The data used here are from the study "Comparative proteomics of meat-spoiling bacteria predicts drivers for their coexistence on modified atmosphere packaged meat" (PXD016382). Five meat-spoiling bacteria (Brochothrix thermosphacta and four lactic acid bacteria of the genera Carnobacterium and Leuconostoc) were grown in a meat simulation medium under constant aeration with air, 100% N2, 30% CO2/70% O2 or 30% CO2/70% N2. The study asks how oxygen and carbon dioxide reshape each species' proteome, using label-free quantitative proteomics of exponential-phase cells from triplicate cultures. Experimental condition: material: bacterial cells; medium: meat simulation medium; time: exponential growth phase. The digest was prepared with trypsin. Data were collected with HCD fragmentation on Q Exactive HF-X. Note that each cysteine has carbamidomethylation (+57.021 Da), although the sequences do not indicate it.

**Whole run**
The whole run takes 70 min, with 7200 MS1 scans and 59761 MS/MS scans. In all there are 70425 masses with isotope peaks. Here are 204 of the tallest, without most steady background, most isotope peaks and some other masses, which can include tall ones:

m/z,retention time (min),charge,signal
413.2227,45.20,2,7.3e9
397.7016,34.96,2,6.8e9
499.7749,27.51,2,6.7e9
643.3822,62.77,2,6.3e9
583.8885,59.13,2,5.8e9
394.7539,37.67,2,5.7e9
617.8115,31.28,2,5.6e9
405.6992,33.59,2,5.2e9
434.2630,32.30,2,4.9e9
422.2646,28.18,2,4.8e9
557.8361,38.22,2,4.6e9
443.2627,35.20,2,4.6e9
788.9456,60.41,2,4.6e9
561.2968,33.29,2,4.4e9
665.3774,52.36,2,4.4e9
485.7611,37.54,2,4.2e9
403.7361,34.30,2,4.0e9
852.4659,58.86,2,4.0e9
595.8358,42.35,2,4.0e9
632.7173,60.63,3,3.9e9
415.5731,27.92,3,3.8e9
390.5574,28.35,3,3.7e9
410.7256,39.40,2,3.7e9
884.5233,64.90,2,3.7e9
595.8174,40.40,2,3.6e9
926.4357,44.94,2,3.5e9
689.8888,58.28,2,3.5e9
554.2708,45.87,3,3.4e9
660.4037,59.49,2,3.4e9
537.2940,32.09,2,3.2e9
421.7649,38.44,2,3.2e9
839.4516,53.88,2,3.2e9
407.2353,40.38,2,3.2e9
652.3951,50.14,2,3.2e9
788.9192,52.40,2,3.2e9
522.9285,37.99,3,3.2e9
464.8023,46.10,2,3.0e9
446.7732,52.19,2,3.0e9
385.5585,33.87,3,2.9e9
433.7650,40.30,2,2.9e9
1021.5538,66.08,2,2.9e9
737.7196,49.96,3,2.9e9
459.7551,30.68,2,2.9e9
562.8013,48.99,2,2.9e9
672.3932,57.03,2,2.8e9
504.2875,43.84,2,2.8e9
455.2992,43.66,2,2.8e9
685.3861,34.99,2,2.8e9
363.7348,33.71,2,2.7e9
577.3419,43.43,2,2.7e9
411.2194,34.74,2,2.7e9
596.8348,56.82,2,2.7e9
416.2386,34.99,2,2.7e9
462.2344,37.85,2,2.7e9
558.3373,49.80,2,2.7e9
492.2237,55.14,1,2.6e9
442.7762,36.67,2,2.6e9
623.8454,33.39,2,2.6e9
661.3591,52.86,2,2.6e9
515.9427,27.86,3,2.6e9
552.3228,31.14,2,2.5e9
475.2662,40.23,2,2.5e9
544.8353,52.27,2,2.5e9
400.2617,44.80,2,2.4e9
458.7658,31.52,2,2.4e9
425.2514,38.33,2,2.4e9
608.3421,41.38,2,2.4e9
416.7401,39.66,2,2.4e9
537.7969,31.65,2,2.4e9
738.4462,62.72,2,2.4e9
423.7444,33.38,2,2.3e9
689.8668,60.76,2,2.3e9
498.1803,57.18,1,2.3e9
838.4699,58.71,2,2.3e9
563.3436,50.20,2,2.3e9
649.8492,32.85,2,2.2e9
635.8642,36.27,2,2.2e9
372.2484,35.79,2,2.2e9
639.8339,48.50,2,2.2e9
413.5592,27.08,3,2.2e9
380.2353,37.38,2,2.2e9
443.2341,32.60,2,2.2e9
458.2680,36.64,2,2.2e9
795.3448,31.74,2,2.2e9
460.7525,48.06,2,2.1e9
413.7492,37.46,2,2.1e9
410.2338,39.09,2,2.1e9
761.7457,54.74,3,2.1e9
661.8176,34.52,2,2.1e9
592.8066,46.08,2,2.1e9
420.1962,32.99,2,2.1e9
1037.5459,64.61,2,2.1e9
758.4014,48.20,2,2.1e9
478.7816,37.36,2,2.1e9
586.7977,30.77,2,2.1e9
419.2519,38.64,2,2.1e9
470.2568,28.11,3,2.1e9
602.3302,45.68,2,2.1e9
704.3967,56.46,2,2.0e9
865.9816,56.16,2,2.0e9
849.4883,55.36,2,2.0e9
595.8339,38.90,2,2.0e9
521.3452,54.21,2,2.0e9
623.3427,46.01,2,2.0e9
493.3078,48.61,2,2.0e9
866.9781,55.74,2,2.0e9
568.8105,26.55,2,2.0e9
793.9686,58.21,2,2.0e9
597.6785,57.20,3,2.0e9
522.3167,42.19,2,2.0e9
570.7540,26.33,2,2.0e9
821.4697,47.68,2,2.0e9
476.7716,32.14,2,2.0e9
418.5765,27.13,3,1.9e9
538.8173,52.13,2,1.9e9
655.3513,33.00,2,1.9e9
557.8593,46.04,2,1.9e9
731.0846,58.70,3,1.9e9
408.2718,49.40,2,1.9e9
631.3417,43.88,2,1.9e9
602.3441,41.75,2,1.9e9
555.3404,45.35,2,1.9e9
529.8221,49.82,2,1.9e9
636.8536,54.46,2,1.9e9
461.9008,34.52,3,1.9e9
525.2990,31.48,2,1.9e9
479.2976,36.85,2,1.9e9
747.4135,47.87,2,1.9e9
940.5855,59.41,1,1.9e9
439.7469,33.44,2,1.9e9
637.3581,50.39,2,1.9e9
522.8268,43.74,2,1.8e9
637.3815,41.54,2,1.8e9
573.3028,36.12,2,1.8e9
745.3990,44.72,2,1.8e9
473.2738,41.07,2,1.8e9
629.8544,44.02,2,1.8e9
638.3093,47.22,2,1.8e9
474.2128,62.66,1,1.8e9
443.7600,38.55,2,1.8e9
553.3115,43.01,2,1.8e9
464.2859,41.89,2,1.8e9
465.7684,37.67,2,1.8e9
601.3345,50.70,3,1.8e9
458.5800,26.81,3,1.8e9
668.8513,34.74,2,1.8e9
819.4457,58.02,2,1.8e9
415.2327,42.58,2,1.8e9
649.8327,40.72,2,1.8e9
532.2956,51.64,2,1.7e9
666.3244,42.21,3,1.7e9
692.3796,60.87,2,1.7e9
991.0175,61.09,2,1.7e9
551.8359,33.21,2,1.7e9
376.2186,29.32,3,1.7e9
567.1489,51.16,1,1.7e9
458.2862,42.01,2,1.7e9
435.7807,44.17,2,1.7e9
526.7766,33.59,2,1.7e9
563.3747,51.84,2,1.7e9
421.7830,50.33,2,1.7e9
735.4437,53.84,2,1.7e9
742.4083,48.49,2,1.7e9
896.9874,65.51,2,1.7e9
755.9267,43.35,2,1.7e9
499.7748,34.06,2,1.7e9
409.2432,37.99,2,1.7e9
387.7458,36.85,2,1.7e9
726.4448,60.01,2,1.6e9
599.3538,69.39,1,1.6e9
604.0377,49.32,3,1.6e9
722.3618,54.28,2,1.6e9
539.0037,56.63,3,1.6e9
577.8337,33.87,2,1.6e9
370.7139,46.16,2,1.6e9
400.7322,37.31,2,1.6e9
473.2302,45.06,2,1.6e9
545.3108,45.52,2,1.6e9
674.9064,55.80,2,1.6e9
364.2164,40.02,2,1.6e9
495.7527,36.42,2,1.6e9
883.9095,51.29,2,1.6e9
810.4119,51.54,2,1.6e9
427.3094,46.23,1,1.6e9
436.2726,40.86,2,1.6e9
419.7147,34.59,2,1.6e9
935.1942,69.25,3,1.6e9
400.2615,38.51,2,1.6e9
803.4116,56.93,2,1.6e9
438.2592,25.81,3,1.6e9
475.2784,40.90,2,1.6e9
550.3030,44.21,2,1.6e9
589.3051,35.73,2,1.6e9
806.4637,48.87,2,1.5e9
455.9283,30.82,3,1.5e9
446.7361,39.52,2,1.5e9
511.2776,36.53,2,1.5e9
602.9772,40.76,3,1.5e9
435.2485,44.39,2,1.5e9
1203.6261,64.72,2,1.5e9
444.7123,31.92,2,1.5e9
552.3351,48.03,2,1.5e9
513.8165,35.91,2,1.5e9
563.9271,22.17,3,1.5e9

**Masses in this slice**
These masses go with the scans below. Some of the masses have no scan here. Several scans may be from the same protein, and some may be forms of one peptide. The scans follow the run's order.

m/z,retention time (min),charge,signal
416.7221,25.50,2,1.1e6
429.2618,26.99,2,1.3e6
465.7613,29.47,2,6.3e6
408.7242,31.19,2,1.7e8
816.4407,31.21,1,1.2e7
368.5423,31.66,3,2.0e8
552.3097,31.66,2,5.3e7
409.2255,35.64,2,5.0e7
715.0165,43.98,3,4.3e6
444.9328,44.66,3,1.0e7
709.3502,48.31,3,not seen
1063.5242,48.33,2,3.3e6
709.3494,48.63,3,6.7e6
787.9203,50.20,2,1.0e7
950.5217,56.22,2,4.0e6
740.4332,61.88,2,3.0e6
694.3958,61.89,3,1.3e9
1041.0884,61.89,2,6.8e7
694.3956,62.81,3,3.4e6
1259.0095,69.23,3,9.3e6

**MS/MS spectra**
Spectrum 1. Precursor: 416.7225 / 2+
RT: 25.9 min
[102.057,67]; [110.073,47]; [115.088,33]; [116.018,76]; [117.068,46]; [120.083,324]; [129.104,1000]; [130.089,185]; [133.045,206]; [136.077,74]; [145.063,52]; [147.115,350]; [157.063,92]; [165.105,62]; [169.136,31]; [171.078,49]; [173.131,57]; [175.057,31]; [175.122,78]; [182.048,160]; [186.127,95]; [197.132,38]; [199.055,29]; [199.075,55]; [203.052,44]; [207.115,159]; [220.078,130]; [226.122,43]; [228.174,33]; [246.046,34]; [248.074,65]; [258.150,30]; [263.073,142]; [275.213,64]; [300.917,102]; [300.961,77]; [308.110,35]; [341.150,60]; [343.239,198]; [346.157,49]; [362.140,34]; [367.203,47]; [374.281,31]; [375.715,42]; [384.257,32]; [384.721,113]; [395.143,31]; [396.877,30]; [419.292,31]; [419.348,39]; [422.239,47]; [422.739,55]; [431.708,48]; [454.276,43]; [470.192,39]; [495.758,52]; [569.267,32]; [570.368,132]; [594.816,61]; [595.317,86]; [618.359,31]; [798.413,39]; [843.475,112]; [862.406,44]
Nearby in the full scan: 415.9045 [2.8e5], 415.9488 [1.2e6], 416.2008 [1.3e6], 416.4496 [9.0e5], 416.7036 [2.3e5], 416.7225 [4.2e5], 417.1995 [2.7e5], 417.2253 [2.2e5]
Top hit: DM[+15.9949]VQPVK - 90%
Fragment assignments: y1-H2O (129.104); y1-NH3 (130.089); y1 (147.115); b2-CH4SO (199.075); y2-H2O (228.174); b2 (263.073); y3 (343.239); b3 (362.140); parent-CH4SO++ (384.721); y4-NH3 (454.276); y5 (570.368)

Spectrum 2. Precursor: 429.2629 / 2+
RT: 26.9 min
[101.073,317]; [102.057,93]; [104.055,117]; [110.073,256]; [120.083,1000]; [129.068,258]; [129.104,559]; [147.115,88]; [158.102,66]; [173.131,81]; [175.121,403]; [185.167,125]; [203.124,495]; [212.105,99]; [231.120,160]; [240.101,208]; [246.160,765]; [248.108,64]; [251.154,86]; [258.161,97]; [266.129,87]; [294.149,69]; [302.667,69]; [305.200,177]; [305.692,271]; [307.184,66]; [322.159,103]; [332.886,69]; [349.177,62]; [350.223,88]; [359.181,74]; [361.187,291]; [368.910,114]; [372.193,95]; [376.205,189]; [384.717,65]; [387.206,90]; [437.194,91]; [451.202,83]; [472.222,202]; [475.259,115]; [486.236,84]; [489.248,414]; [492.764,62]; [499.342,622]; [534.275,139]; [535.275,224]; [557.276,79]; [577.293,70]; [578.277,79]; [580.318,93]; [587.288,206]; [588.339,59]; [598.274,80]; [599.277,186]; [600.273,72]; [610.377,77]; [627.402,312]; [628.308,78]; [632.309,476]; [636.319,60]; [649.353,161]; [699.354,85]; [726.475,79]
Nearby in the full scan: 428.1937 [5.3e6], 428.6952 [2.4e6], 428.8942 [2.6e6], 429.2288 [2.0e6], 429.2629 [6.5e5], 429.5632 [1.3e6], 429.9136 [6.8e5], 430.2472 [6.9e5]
Top hit: MVQPVKR - 95%
Fragment assignments: immonium Q (101.073); immonium M (104.055); y1 (175.121); a2 (203.124); b2 (231.120); y5-NH3++ (305.692); b3 (359.181); y4 (499.342); y5-NH3 (610.377); y5 (627.402); y6 (726.475)

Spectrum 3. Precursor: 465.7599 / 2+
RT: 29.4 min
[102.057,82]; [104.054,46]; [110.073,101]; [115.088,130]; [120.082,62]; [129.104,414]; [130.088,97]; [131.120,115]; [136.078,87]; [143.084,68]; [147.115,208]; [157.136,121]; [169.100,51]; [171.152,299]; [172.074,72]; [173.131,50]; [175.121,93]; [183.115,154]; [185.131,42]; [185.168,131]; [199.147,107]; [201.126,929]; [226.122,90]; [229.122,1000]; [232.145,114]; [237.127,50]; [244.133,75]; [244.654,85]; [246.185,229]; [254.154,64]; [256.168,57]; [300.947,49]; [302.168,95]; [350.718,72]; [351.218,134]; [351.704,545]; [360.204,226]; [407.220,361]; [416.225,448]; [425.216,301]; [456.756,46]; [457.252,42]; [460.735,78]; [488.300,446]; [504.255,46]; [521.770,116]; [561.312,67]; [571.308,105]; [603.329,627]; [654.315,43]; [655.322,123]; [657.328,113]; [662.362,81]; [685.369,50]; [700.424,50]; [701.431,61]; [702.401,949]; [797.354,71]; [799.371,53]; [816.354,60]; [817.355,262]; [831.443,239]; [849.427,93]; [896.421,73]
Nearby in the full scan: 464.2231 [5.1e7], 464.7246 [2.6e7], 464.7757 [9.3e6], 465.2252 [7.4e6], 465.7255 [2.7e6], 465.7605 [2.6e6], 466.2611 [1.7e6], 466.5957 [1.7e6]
Top hit: VEVDKQGR - 99%
Fragment assignments: immonium E (102.057); y1 (175.121); a2 (201.126); b2 (229.122); y2 (232.145); internal-DK (244.133); y4++ (244.654); y5++ (302.168); y6++ (351.704); y3 (360.204); y7-H2O++ (407.220); y7++ (416.225); parent-H2O++ (456.756); y4 (488.300); y5 (603.329); y6-NH3 (685.369); y6 (702.401); y7 (831.443)

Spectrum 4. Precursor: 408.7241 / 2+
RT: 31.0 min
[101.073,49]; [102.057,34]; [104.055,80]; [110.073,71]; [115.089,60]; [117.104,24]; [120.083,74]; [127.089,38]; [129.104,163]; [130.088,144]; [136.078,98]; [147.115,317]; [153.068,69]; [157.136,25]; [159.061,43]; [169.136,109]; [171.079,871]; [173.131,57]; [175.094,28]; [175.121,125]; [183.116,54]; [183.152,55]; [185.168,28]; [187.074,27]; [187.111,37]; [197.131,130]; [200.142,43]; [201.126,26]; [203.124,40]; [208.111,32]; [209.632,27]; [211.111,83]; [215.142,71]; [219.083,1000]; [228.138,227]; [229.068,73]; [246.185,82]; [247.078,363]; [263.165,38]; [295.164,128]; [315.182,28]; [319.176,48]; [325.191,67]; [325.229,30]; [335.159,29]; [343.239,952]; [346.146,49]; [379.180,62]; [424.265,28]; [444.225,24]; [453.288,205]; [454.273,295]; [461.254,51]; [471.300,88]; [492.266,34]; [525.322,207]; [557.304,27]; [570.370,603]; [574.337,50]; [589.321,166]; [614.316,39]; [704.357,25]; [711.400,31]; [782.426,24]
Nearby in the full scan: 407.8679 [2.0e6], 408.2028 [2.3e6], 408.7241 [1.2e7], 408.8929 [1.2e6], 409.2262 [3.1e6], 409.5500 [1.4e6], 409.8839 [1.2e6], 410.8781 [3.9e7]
Compared with scan 1, this peptide measures about 16.00 Da lighter. Recurring here: that scan's y1, y3 and y5. Shifted by that mass: scan 1's b2 to 247.078, b3 to 346.146.
Top hit: DMVQPVK - 99%
Fragment assignments: immonium Q (101.073); immonium M (104.055); y1-H2O (129.104); y1-NH3 (130.088); y1 (147.115); internal-PV-CO (169.136); internal-PV (197.131); a2 (219.083); b2-H2O (229.068); y2 (246.185); b2 (247.078); y3-H2O (325.229); y3 (343.239); b3 (346.146); internal-VQPV (424.265); y4-H2O (453.288); y4-NH3 (454.273); y4 (471.300); y5 (570.370)
Probable second peptide in the scan: INPIGM[+15.9949]R, 2+, precursor 408.73. Ions: y1 (175.121); b2 (228.138); b3 (325.191); y3 (379.180); y4 (492.266); y5 (589.321)

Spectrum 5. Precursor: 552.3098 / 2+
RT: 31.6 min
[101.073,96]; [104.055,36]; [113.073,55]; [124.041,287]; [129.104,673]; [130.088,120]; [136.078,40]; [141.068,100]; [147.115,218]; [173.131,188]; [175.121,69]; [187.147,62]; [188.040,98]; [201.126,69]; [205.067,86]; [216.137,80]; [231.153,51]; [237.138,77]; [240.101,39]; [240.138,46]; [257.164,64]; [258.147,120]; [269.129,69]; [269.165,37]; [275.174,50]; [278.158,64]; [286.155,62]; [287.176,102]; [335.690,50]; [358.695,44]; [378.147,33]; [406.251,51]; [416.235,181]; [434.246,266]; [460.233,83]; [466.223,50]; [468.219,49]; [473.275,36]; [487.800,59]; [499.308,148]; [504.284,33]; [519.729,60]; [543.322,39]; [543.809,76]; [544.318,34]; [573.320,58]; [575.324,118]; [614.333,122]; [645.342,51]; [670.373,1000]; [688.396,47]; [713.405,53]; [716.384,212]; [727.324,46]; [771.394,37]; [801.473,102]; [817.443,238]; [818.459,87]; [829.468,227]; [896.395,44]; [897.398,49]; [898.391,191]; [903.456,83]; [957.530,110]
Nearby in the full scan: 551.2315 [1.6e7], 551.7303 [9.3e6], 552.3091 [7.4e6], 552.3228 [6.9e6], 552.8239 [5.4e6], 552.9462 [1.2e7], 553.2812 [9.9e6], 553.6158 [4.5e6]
Top hit: ASKFPLGGNGR - 99%
Fragment assignments: b2-H2O (141.068); y1 (175.121); b3-H2O (269.165); b3 (287.176); y7++ (335.690); a4 (406.251); b4-H2O (416.235); b4 (434.246); y5 (460.233); y9++ (473.275); y6 (573.320); y7 (670.373); y8 (817.443)
Probable second peptide in the scan: ERPVYALQK, 2+, precursor 552.32. Ions: y1 (147.115); y2 (275.174); b2 (286.155); b5 (645.342); b6 (716.384); b7 (829.468); b8 (957.530)

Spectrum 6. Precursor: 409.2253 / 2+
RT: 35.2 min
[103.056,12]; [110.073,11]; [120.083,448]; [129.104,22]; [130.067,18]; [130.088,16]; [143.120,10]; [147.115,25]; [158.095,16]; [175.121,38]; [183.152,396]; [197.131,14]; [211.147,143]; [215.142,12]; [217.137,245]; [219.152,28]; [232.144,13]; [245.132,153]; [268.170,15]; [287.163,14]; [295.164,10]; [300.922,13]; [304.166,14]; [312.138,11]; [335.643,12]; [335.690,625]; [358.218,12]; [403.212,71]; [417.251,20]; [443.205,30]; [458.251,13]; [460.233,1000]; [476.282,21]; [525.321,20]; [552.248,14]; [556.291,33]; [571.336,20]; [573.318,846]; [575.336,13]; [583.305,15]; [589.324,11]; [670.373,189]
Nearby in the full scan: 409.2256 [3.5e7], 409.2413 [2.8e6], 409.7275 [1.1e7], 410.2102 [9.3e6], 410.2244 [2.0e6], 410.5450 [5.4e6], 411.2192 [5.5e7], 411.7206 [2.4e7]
Relative to scan 5, this peptide measures about 286.17 Da lighter. Shared peaks include scan 5's y1, y5, y6, y7 and y7++.
Top hit: FPLGGNGR - 99%
Fragment assignments: immonium F (120.083); y1-NH3 (158.095); y1 (175.121); internal-PL-CO (183.152); internal-PL (211.147); a2 (217.137); y2 (232.144); b2 (245.132); internal-PLG (268.170); y6++ (287.163); y7++ (335.690); b3 (358.218); y4 (403.212); y5-NH3 (443.205); y5 (460.233); y6-NH3 (556.291); y6 (573.318); y7 (670.373)

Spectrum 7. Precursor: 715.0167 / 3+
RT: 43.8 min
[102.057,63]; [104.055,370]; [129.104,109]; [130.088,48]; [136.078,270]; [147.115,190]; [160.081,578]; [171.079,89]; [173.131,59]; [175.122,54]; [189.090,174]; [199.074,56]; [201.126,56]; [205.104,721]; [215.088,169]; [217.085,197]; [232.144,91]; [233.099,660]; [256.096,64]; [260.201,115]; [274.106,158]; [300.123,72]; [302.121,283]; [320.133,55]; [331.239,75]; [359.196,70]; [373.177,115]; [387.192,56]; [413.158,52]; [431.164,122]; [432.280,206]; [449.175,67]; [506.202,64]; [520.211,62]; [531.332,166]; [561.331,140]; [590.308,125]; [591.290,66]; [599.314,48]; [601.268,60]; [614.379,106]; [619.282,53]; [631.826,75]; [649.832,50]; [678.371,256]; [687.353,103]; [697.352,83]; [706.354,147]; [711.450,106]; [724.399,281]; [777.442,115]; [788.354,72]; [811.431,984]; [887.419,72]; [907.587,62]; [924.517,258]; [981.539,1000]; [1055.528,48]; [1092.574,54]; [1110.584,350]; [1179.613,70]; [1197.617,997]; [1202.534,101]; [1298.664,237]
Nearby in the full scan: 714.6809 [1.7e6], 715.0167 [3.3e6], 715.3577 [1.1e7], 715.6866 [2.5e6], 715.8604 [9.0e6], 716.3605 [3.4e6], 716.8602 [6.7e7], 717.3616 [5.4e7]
Top hit: ANDKEETVEADYVM[+15.9949]VTVGR via the M+1 peak - 90%
Fragment assignments: immonium E (102.057); immonium M (104.055); immonium Y (136.078); y1 (175.122); y2 (232.144); y5 (531.332); y6 (678.371); y7 (777.442); b7 (788.354); b8 (887.419); y9 (1055.528); b11 (1202.534)

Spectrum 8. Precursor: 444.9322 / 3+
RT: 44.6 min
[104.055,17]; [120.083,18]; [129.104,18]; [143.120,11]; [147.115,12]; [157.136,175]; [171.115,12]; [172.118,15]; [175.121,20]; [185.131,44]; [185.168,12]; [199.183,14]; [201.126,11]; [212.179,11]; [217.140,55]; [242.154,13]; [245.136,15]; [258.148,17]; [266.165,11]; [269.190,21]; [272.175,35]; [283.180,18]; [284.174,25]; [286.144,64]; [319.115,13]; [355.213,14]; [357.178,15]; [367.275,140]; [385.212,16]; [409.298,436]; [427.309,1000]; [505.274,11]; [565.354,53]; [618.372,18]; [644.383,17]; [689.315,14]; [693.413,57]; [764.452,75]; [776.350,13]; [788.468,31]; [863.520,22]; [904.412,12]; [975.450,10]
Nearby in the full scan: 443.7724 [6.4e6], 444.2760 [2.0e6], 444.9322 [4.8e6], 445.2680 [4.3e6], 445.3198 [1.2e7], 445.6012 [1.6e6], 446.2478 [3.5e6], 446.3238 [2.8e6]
Top hit: AIGDIVAGAPLAHK - 99%
Fragment assignments: y1-H2O (129.104); y1 (147.115); a2 (157.136); b2 (185.131); b3 (242.154); y2-H2O (266.165); y5++ (283.180); y2 (284.174); y3 (355.213); b4 (357.178); y5 (565.354); y7 (693.413); y8 (764.452); y9 (863.520)

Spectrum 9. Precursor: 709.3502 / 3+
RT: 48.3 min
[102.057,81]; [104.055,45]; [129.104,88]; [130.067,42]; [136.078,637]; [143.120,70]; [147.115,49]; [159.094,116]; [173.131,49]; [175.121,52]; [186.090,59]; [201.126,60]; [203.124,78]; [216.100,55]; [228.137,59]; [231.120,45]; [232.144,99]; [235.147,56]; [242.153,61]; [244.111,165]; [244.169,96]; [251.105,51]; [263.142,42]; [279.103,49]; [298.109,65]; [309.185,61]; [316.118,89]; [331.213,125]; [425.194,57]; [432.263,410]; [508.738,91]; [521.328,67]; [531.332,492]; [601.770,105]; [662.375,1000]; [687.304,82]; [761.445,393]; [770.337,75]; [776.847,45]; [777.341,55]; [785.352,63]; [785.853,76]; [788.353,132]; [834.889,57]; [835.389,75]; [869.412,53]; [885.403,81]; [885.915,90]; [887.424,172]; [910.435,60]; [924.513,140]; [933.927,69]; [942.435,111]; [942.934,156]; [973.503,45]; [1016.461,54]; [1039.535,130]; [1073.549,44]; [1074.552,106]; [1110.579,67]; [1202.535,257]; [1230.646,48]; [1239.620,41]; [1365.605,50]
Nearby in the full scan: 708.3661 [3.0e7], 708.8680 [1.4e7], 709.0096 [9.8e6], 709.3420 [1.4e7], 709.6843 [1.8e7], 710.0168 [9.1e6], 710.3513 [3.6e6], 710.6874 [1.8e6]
Top hit: ANDKEETVEADYVMVTVGR - 99%
Fragment assignments: immonium E (102.057); immonium M (104.055); immonium Y (136.078); internal-TV-CO (173.131); y1 (175.121); b2 (186.090); internal-TV (201.126); internal-VM-CO (203.124); internal-VM (231.120); y2 (232.144); internal-YV-CO (235.147); internal-DY-CO (251.105); internal-YV (263.142); internal-DY (279.103); internal-EAD-H2O (298.109); internal-EAD (316.118); y3 (331.213); y4 (432.263); b9++ (508.738); y5 (531.332); b11++ (601.770); y6 (662.375); b6 (687.304); y7 (761.445); b7-H2O (770.337); b7 (788.353); b8-H2O (869.412); b8 (887.424); y8 (924.513); b9 (1016.461); y9 (1039.535); y10 (1110.579); b11 (1202.535); y11 (1239.620); b12 (1365.605)

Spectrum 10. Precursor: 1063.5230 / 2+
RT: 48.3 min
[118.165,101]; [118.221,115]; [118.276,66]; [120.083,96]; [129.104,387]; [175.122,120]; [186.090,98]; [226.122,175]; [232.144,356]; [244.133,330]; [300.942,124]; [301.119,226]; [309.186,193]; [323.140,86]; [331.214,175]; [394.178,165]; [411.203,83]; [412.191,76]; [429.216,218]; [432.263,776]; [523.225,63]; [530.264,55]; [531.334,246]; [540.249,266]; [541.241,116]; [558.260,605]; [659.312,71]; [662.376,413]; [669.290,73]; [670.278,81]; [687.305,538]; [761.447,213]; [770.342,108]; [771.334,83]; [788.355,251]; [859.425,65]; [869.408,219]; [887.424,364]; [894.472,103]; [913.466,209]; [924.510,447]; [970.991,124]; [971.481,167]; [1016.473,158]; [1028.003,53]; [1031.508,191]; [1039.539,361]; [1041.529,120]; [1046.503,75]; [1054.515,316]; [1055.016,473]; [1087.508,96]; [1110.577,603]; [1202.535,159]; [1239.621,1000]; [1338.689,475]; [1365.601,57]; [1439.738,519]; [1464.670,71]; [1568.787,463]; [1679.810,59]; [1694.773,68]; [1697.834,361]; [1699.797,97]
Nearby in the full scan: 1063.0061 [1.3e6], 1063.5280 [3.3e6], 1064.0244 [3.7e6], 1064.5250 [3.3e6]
Same neutral mass as scan 9, in a different charge state and at about the same time. The peaks in common include scan 9's y4, y5, y6, y7, y8, y9, y10 and y11.
Top hit: ANDKEETVEADYVMVTVGR - 99%
Fragment assignments: y1 (175.122); b2 (186.090); y2 (232.144); internal-DK (244.133); b3 (301.119); y3 (331.214); b4-H2O (411.203); b4-NH3 (412.191); b4 (429.216); y4 (432.263); a5 (530.264); y5 (531.334); b5-H2O (540.249); b5 (558.260); a6 (659.312); y6 (662.376); b6-H2O (669.290); b6-NH3 (670.278); b6 (687.305); y7 (761.447); b7-H2O (770.342); b7-NH3 (771.334); b7 (788.355); a8 (859.425); b8-H2O (869.408); b8 (887.424); y16++ (913.466); y8 (924.510); b9 (1016.473); y18++ (1028.003); y9 (1039.539); parent-H2O++ (1054.515); parent-NH3++ (1055.016); b10 (1087.508); y10 (1110.577); b11 (1202.535); y11 (1239.621); y12 (1338.689); b12 (1365.601); y13 (1439.738); b13 (1464.670); y14 (1568.787); y15-H2O (1679.810); b15 (1694.773); y15 (1697.834)

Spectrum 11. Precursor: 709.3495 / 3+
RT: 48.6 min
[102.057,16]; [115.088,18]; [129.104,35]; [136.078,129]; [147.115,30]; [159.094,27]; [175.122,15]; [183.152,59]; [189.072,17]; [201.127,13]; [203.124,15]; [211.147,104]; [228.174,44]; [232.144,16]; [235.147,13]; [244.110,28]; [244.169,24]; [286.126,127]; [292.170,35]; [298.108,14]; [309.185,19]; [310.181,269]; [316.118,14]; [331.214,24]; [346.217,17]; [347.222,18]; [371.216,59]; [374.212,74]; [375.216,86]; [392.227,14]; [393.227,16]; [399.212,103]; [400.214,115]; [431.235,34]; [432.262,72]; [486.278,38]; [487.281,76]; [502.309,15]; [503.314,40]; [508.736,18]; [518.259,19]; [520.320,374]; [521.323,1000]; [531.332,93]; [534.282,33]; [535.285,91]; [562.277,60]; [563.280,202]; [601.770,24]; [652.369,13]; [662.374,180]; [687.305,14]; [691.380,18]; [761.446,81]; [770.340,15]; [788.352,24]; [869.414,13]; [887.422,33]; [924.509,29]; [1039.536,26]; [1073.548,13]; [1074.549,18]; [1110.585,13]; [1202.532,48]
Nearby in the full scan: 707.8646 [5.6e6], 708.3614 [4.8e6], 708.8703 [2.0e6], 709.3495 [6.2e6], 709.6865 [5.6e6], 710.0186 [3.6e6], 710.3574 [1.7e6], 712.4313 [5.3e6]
The same precursor as scan 9 and at about the same time. Shared peaks include that scan's y3, y4, y5, y6, y7, y8, y9 and y10.
Top hit: ANDKEETVEADYVMVTVGR - 99%
Fragment assignments: immonium E (102.057); immonium Y (136.078); y1 (175.122); y2 (232.144); y3 (331.214); y4 (432.262); b9++ (508.736); y5 (531.332); b11++ (601.770); y6 (662.374); b6 (687.305); y7 (761.446); b7-H2O (770.340); b7 (788.352); b8-H2O (869.414); b8 (887.422); y8 (924.509); y9 (1039.536); y10 (1110.585); b11 (1202.532)

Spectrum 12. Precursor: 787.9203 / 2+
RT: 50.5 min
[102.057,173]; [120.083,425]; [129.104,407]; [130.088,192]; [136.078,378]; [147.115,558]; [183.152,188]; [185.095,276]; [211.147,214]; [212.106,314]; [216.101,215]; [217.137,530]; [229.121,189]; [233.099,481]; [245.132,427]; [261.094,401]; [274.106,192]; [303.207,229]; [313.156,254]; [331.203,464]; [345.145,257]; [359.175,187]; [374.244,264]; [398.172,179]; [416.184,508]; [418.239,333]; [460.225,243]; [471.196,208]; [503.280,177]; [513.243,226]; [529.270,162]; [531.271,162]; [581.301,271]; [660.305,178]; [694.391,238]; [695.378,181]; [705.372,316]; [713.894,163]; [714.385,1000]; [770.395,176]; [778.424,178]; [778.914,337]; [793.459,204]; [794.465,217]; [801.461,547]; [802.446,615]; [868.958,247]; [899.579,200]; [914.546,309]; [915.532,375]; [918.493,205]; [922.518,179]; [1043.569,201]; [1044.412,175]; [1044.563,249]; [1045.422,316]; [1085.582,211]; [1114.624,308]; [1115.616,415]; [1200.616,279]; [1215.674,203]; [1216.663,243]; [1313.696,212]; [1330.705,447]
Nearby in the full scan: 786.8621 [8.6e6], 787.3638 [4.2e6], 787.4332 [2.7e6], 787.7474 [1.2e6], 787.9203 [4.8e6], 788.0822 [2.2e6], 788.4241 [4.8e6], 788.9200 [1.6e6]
Top hit: FPNTAEIGLEQ[+0.9840]AGVK - 98%
Fragment assignments: immonium E (102.057); immonium F (120.083); y1-H2O (129.104); y1-NH3 (130.088); y1 (147.115); internal-PN (212.106); internal-NT (216.101); a2 (217.137); b2 (245.132); y3 (303.207); internal-PNT (313.156); b3 (359.175); y4 (374.244); internal-NTAE (416.184); b4 (460.225); b5 (531.271); b6 (660.305); y14-H2O++ (705.372); y14++ (714.385); parent-H2O++ (778.914); y8 (802.446); y9 (915.532); y10 (1044.563); y11 (1115.616); y12 (1216.663); y13-NH3 (1313.696); y13 (1330.705)

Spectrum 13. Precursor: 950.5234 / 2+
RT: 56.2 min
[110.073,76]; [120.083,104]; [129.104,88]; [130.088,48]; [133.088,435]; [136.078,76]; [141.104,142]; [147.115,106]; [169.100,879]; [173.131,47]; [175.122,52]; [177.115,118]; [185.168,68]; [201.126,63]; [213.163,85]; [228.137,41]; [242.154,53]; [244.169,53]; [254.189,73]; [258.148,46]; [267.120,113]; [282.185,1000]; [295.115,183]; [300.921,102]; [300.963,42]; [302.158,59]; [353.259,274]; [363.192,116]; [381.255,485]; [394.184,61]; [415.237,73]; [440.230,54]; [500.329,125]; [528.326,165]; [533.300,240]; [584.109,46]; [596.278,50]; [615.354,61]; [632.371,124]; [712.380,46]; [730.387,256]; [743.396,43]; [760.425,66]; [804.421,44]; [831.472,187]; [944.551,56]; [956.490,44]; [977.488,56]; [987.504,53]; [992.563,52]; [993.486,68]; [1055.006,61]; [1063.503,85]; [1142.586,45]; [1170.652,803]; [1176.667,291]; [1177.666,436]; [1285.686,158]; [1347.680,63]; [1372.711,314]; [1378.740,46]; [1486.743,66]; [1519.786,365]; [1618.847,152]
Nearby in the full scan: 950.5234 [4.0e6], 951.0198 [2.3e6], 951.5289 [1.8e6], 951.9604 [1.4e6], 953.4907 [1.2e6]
Top hit: PAIVFSDPEIAQVGLSEK - 99%
Fragment assignments: immonium F (120.083); y1-H2O (129.104); y1-NH3 (130.088); a2 (141.104); y1 (147.115); b2 (169.100); internal-LS-CO (173.131); internal-IV-CO (185.168); internal-LS (201.126); internal-IV (213.163); internal-QV (228.137); a3 (254.189); y2-H2O (258.148); b3 (282.185); a4 (353.259); y3 (363.192); b4 (381.255); a5 (500.329); b5 (528.326); y5 (533.300); b6 (615.354); y6 (632.371); b7-H2O (712.380); b7 (730.387); y7 (760.425); y8 (831.472); y9 (944.551); b9 (956.490); y11 (1170.652); y12 (1285.686); y13 (1372.711); y14 (1519.786); y15 (1618.847)

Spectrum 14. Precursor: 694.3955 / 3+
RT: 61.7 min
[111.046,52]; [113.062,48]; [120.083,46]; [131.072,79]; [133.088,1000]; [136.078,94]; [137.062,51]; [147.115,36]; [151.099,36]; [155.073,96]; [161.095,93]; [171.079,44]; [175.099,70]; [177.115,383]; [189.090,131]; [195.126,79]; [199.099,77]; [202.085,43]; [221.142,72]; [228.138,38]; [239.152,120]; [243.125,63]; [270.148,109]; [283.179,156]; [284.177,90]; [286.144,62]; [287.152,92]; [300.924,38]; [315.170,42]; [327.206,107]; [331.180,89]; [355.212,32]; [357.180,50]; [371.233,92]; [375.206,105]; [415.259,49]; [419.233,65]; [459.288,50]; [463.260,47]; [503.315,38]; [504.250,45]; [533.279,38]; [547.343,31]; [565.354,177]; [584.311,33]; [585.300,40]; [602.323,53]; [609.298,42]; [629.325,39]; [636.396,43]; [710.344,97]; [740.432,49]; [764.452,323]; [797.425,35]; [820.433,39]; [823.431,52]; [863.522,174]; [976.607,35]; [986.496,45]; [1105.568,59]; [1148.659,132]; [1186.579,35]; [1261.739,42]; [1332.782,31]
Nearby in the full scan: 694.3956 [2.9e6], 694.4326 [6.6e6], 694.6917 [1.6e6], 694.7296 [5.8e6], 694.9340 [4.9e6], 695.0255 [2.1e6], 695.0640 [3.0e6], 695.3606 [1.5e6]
Compared with scan 8, the neutral mass is about 748.39 Da heavier. Shared peaks include scan 8's y1, y2, y3, y5, y5++, y8 and y9. Moved by the same mass: scan 8's b4 to 1105.568 (b11 here).
Top hit: TSVSNIFAIGDIVAGAPLAHK - 99%
Fragment assignments: immonium F (120.083); y1 (147.115); a2 (161.095); b2-H2O (171.079); b2 (189.090); internal-VAG (228.138); b3-H2O (270.148); y5++ (283.179); y2 (284.177); internal-IGD (286.144); internal-SNI (315.170); y3 (355.212); b4-H2O (357.180); internal-NIF (375.206); y5 (565.354); b6-H2O (584.311); b6-NH3 (585.300); b6 (602.323); y6 (636.396); y15++ (740.432); y8 (764.452); b8 (820.433); y9 (863.522); y10 (976.607); b11 (1105.568); y12 (1148.659); y13 (1261.739); y14 (1332.782)
Probable second peptide in the scan: ESLEVAPAVAEYLTFDAEK, 3+, precursor 694.69. Ions: y5 (609.298); b6 (629.325); y6 (710.344); y7 (823.431); y8 (986.496); y10 (1186.579)

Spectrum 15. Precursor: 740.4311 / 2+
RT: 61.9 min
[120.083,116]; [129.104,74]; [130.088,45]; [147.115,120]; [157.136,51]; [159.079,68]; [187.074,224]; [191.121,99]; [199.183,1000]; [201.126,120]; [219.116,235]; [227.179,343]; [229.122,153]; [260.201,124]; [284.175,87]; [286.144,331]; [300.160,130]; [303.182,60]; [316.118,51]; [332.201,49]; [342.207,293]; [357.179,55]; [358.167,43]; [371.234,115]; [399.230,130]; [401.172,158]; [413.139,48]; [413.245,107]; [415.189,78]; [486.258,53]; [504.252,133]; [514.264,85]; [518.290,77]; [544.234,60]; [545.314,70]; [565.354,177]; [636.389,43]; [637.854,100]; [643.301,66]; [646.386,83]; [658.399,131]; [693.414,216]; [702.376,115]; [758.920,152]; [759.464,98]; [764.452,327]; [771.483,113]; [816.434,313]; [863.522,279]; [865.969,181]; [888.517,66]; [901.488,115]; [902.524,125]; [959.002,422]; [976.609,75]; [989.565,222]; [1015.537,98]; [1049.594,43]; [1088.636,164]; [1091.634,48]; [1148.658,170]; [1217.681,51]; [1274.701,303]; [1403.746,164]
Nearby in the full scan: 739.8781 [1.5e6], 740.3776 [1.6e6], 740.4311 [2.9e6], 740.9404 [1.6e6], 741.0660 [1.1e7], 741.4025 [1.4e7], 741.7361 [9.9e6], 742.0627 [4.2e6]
Compared with scan 8, the neutral mass is about 147.07 Da heavier. Shared peaks include that scan's y1, y2, y5, y7, y8 and y9. Shifted by that mass: scan 8's b2 to 332.201 (b3 here), b4 to 504.252 (b5 here).
Top hit: FAIGDIVAGAPLAHK - 99%
Fragment assignments: immonium F (120.083); y1-H2O (129.104); y1-NH3 (130.088); y1 (147.115); a2 (191.121); b2 (219.116); y2 (284.175); internal-IGD (286.144); b3 (332.201); internal-AIGD (357.179); internal-IGDI (399.230); b5 (504.252); y5 (565.354); y6 (636.389); y7 (693.414); y8 (764.452); y9 (863.522); y10 (976.609); y11 (1091.634); y12 (1148.658)

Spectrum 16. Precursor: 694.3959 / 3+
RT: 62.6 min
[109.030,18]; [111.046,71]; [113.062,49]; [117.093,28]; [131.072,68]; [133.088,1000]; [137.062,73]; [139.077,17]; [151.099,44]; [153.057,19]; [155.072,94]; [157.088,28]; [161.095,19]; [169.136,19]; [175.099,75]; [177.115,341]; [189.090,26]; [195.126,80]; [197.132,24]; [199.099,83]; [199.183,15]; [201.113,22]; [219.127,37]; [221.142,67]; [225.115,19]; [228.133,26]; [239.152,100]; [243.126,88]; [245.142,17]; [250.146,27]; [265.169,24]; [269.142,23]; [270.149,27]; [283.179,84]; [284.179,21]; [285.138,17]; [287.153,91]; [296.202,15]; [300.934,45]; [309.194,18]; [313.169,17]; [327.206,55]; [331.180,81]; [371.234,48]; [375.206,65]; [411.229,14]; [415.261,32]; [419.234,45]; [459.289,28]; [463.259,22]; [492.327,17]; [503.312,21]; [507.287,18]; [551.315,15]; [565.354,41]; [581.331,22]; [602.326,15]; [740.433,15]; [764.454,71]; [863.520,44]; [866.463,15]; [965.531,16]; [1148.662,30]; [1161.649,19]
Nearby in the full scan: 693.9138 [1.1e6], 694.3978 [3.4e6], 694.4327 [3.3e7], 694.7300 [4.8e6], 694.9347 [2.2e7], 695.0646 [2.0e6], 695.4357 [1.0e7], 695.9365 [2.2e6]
The same precursor as scan 14. Shared peaks include scan 14's b6, y2, y5, y5++, y8, y9, y12 and y15++.
Top hit: TSVSNIFAIGDIVAGAPLAHK - 90%
Fragment assignments: a2 (161.095); b2 (189.090); b3-H2O (270.149); y5++ (283.179); y2 (284.179); y5 (565.354); b6 (602.326); y15++ (740.433); y8 (764.454); y9 (863.520); y12 (1148.662)

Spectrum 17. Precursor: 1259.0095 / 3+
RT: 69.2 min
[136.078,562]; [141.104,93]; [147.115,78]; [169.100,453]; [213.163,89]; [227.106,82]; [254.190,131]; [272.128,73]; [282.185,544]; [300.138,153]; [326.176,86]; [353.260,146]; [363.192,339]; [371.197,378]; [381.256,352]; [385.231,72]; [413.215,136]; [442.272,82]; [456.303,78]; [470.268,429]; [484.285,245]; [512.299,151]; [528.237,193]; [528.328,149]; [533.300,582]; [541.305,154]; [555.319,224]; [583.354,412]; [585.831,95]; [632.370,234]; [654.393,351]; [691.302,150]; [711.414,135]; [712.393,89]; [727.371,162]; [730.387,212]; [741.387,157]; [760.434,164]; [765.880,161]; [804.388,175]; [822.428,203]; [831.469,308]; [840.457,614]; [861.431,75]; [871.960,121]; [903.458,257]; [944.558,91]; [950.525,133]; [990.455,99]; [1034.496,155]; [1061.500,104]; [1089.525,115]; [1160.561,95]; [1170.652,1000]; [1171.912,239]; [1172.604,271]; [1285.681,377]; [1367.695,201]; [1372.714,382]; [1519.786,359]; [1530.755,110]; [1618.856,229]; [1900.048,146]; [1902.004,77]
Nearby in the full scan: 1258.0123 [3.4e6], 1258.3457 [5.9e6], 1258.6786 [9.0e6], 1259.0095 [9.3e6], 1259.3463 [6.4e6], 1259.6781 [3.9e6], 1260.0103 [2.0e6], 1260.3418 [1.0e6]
Top hit: VAAEVIAGEPSEVDYIVMPAIVFSDPEIAQVGLSEK via the M+2 peak - 99%
Fragment assignments: immonium Y (136.078); internal-PA-CO (141.104); y1 (147.115); internal-PA (169.100); internal-VI (213.163); internal-EP (227.106); internal-AAE (272.128); internal-PAI (282.185); y3 (363.192); b4 (371.197); internal-PAIV (381.256); a5 (442.272); b5 (470.268); internal-PSEVD (528.237); internal-PAIVF (528.328); y5 (533.300); b6 (583.354); y11++ (585.831); y6 (632.370); b7 (654.393); internal-PSEVDY (691.302); b8 (711.414); y7 (760.434); y8 (831.469); b9 (840.457); y9 (944.558); y18++ (950.525); y11 (1170.652); y12 (1285.681); b14 (1367.695); y13 (1372.714); y14 (1519.786); b15 (1530.755); y15 (1618.856); y18 (1900.048)

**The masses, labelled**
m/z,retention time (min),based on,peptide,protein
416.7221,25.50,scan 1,DM[+15.9949]VQPVK,lpdA
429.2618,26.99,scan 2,MVQPVKR,lpdA
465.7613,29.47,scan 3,VEVDKQGR,lpdA
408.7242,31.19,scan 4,DMVQPVK,lpdA
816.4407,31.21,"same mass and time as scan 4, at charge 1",DMVQPVK,lpdA
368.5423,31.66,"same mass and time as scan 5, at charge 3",ASKFPLGGNGR,lpdA
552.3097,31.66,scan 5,ASKFPLGGNGR,lpdA
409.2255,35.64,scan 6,FPLGGNGR,lpdA
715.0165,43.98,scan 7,ANDKEETVEADYVM[+15.9949]VTVGR via the M+1 peak,lpdA
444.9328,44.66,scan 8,AIGDIVAGAPLAHK,lpdA
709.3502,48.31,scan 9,ANDKEETVEADYVMVTVGR,lpdA
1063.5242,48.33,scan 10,ANDKEETVEADYVMVTVGR,lpdA
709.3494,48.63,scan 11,ANDKEETVEADYVMVTVGR,lpdA
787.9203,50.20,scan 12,FPNTAEIGLEQ[+0.9840]AGVK,lpdA
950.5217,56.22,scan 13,PAIVFSDPEIAQVGLSEK,lpdA
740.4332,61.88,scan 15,FAIGDIVAGAPLAHK,lpdA
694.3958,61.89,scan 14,TSVSNIFAIGDIVAGAPLAHK,lpdA
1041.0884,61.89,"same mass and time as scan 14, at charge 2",TSVSNIFAIGDIVAGAPLAHK,lpdA
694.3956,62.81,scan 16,TSVSNIFAIGDIVAGAPLAHK,lpdA
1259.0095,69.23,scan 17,VAAEVIAGEPSEVDYIVMPAIVFSDPEIAQVGLSEK via the M+2 peak,lpdA

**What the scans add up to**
- Scans 1, 2, 3, 4, 5, 6, 7, 8, 9, 10, 11, 12, 13, 14, 15, 16 and 17: 12 peptides of Dihydrolipoyl dehydrogenase (lpdA, A0A1D2LH46). These scans cover residues 218-225, 256-289, 296-324, 331-366 and 377-387 of its 467 residues.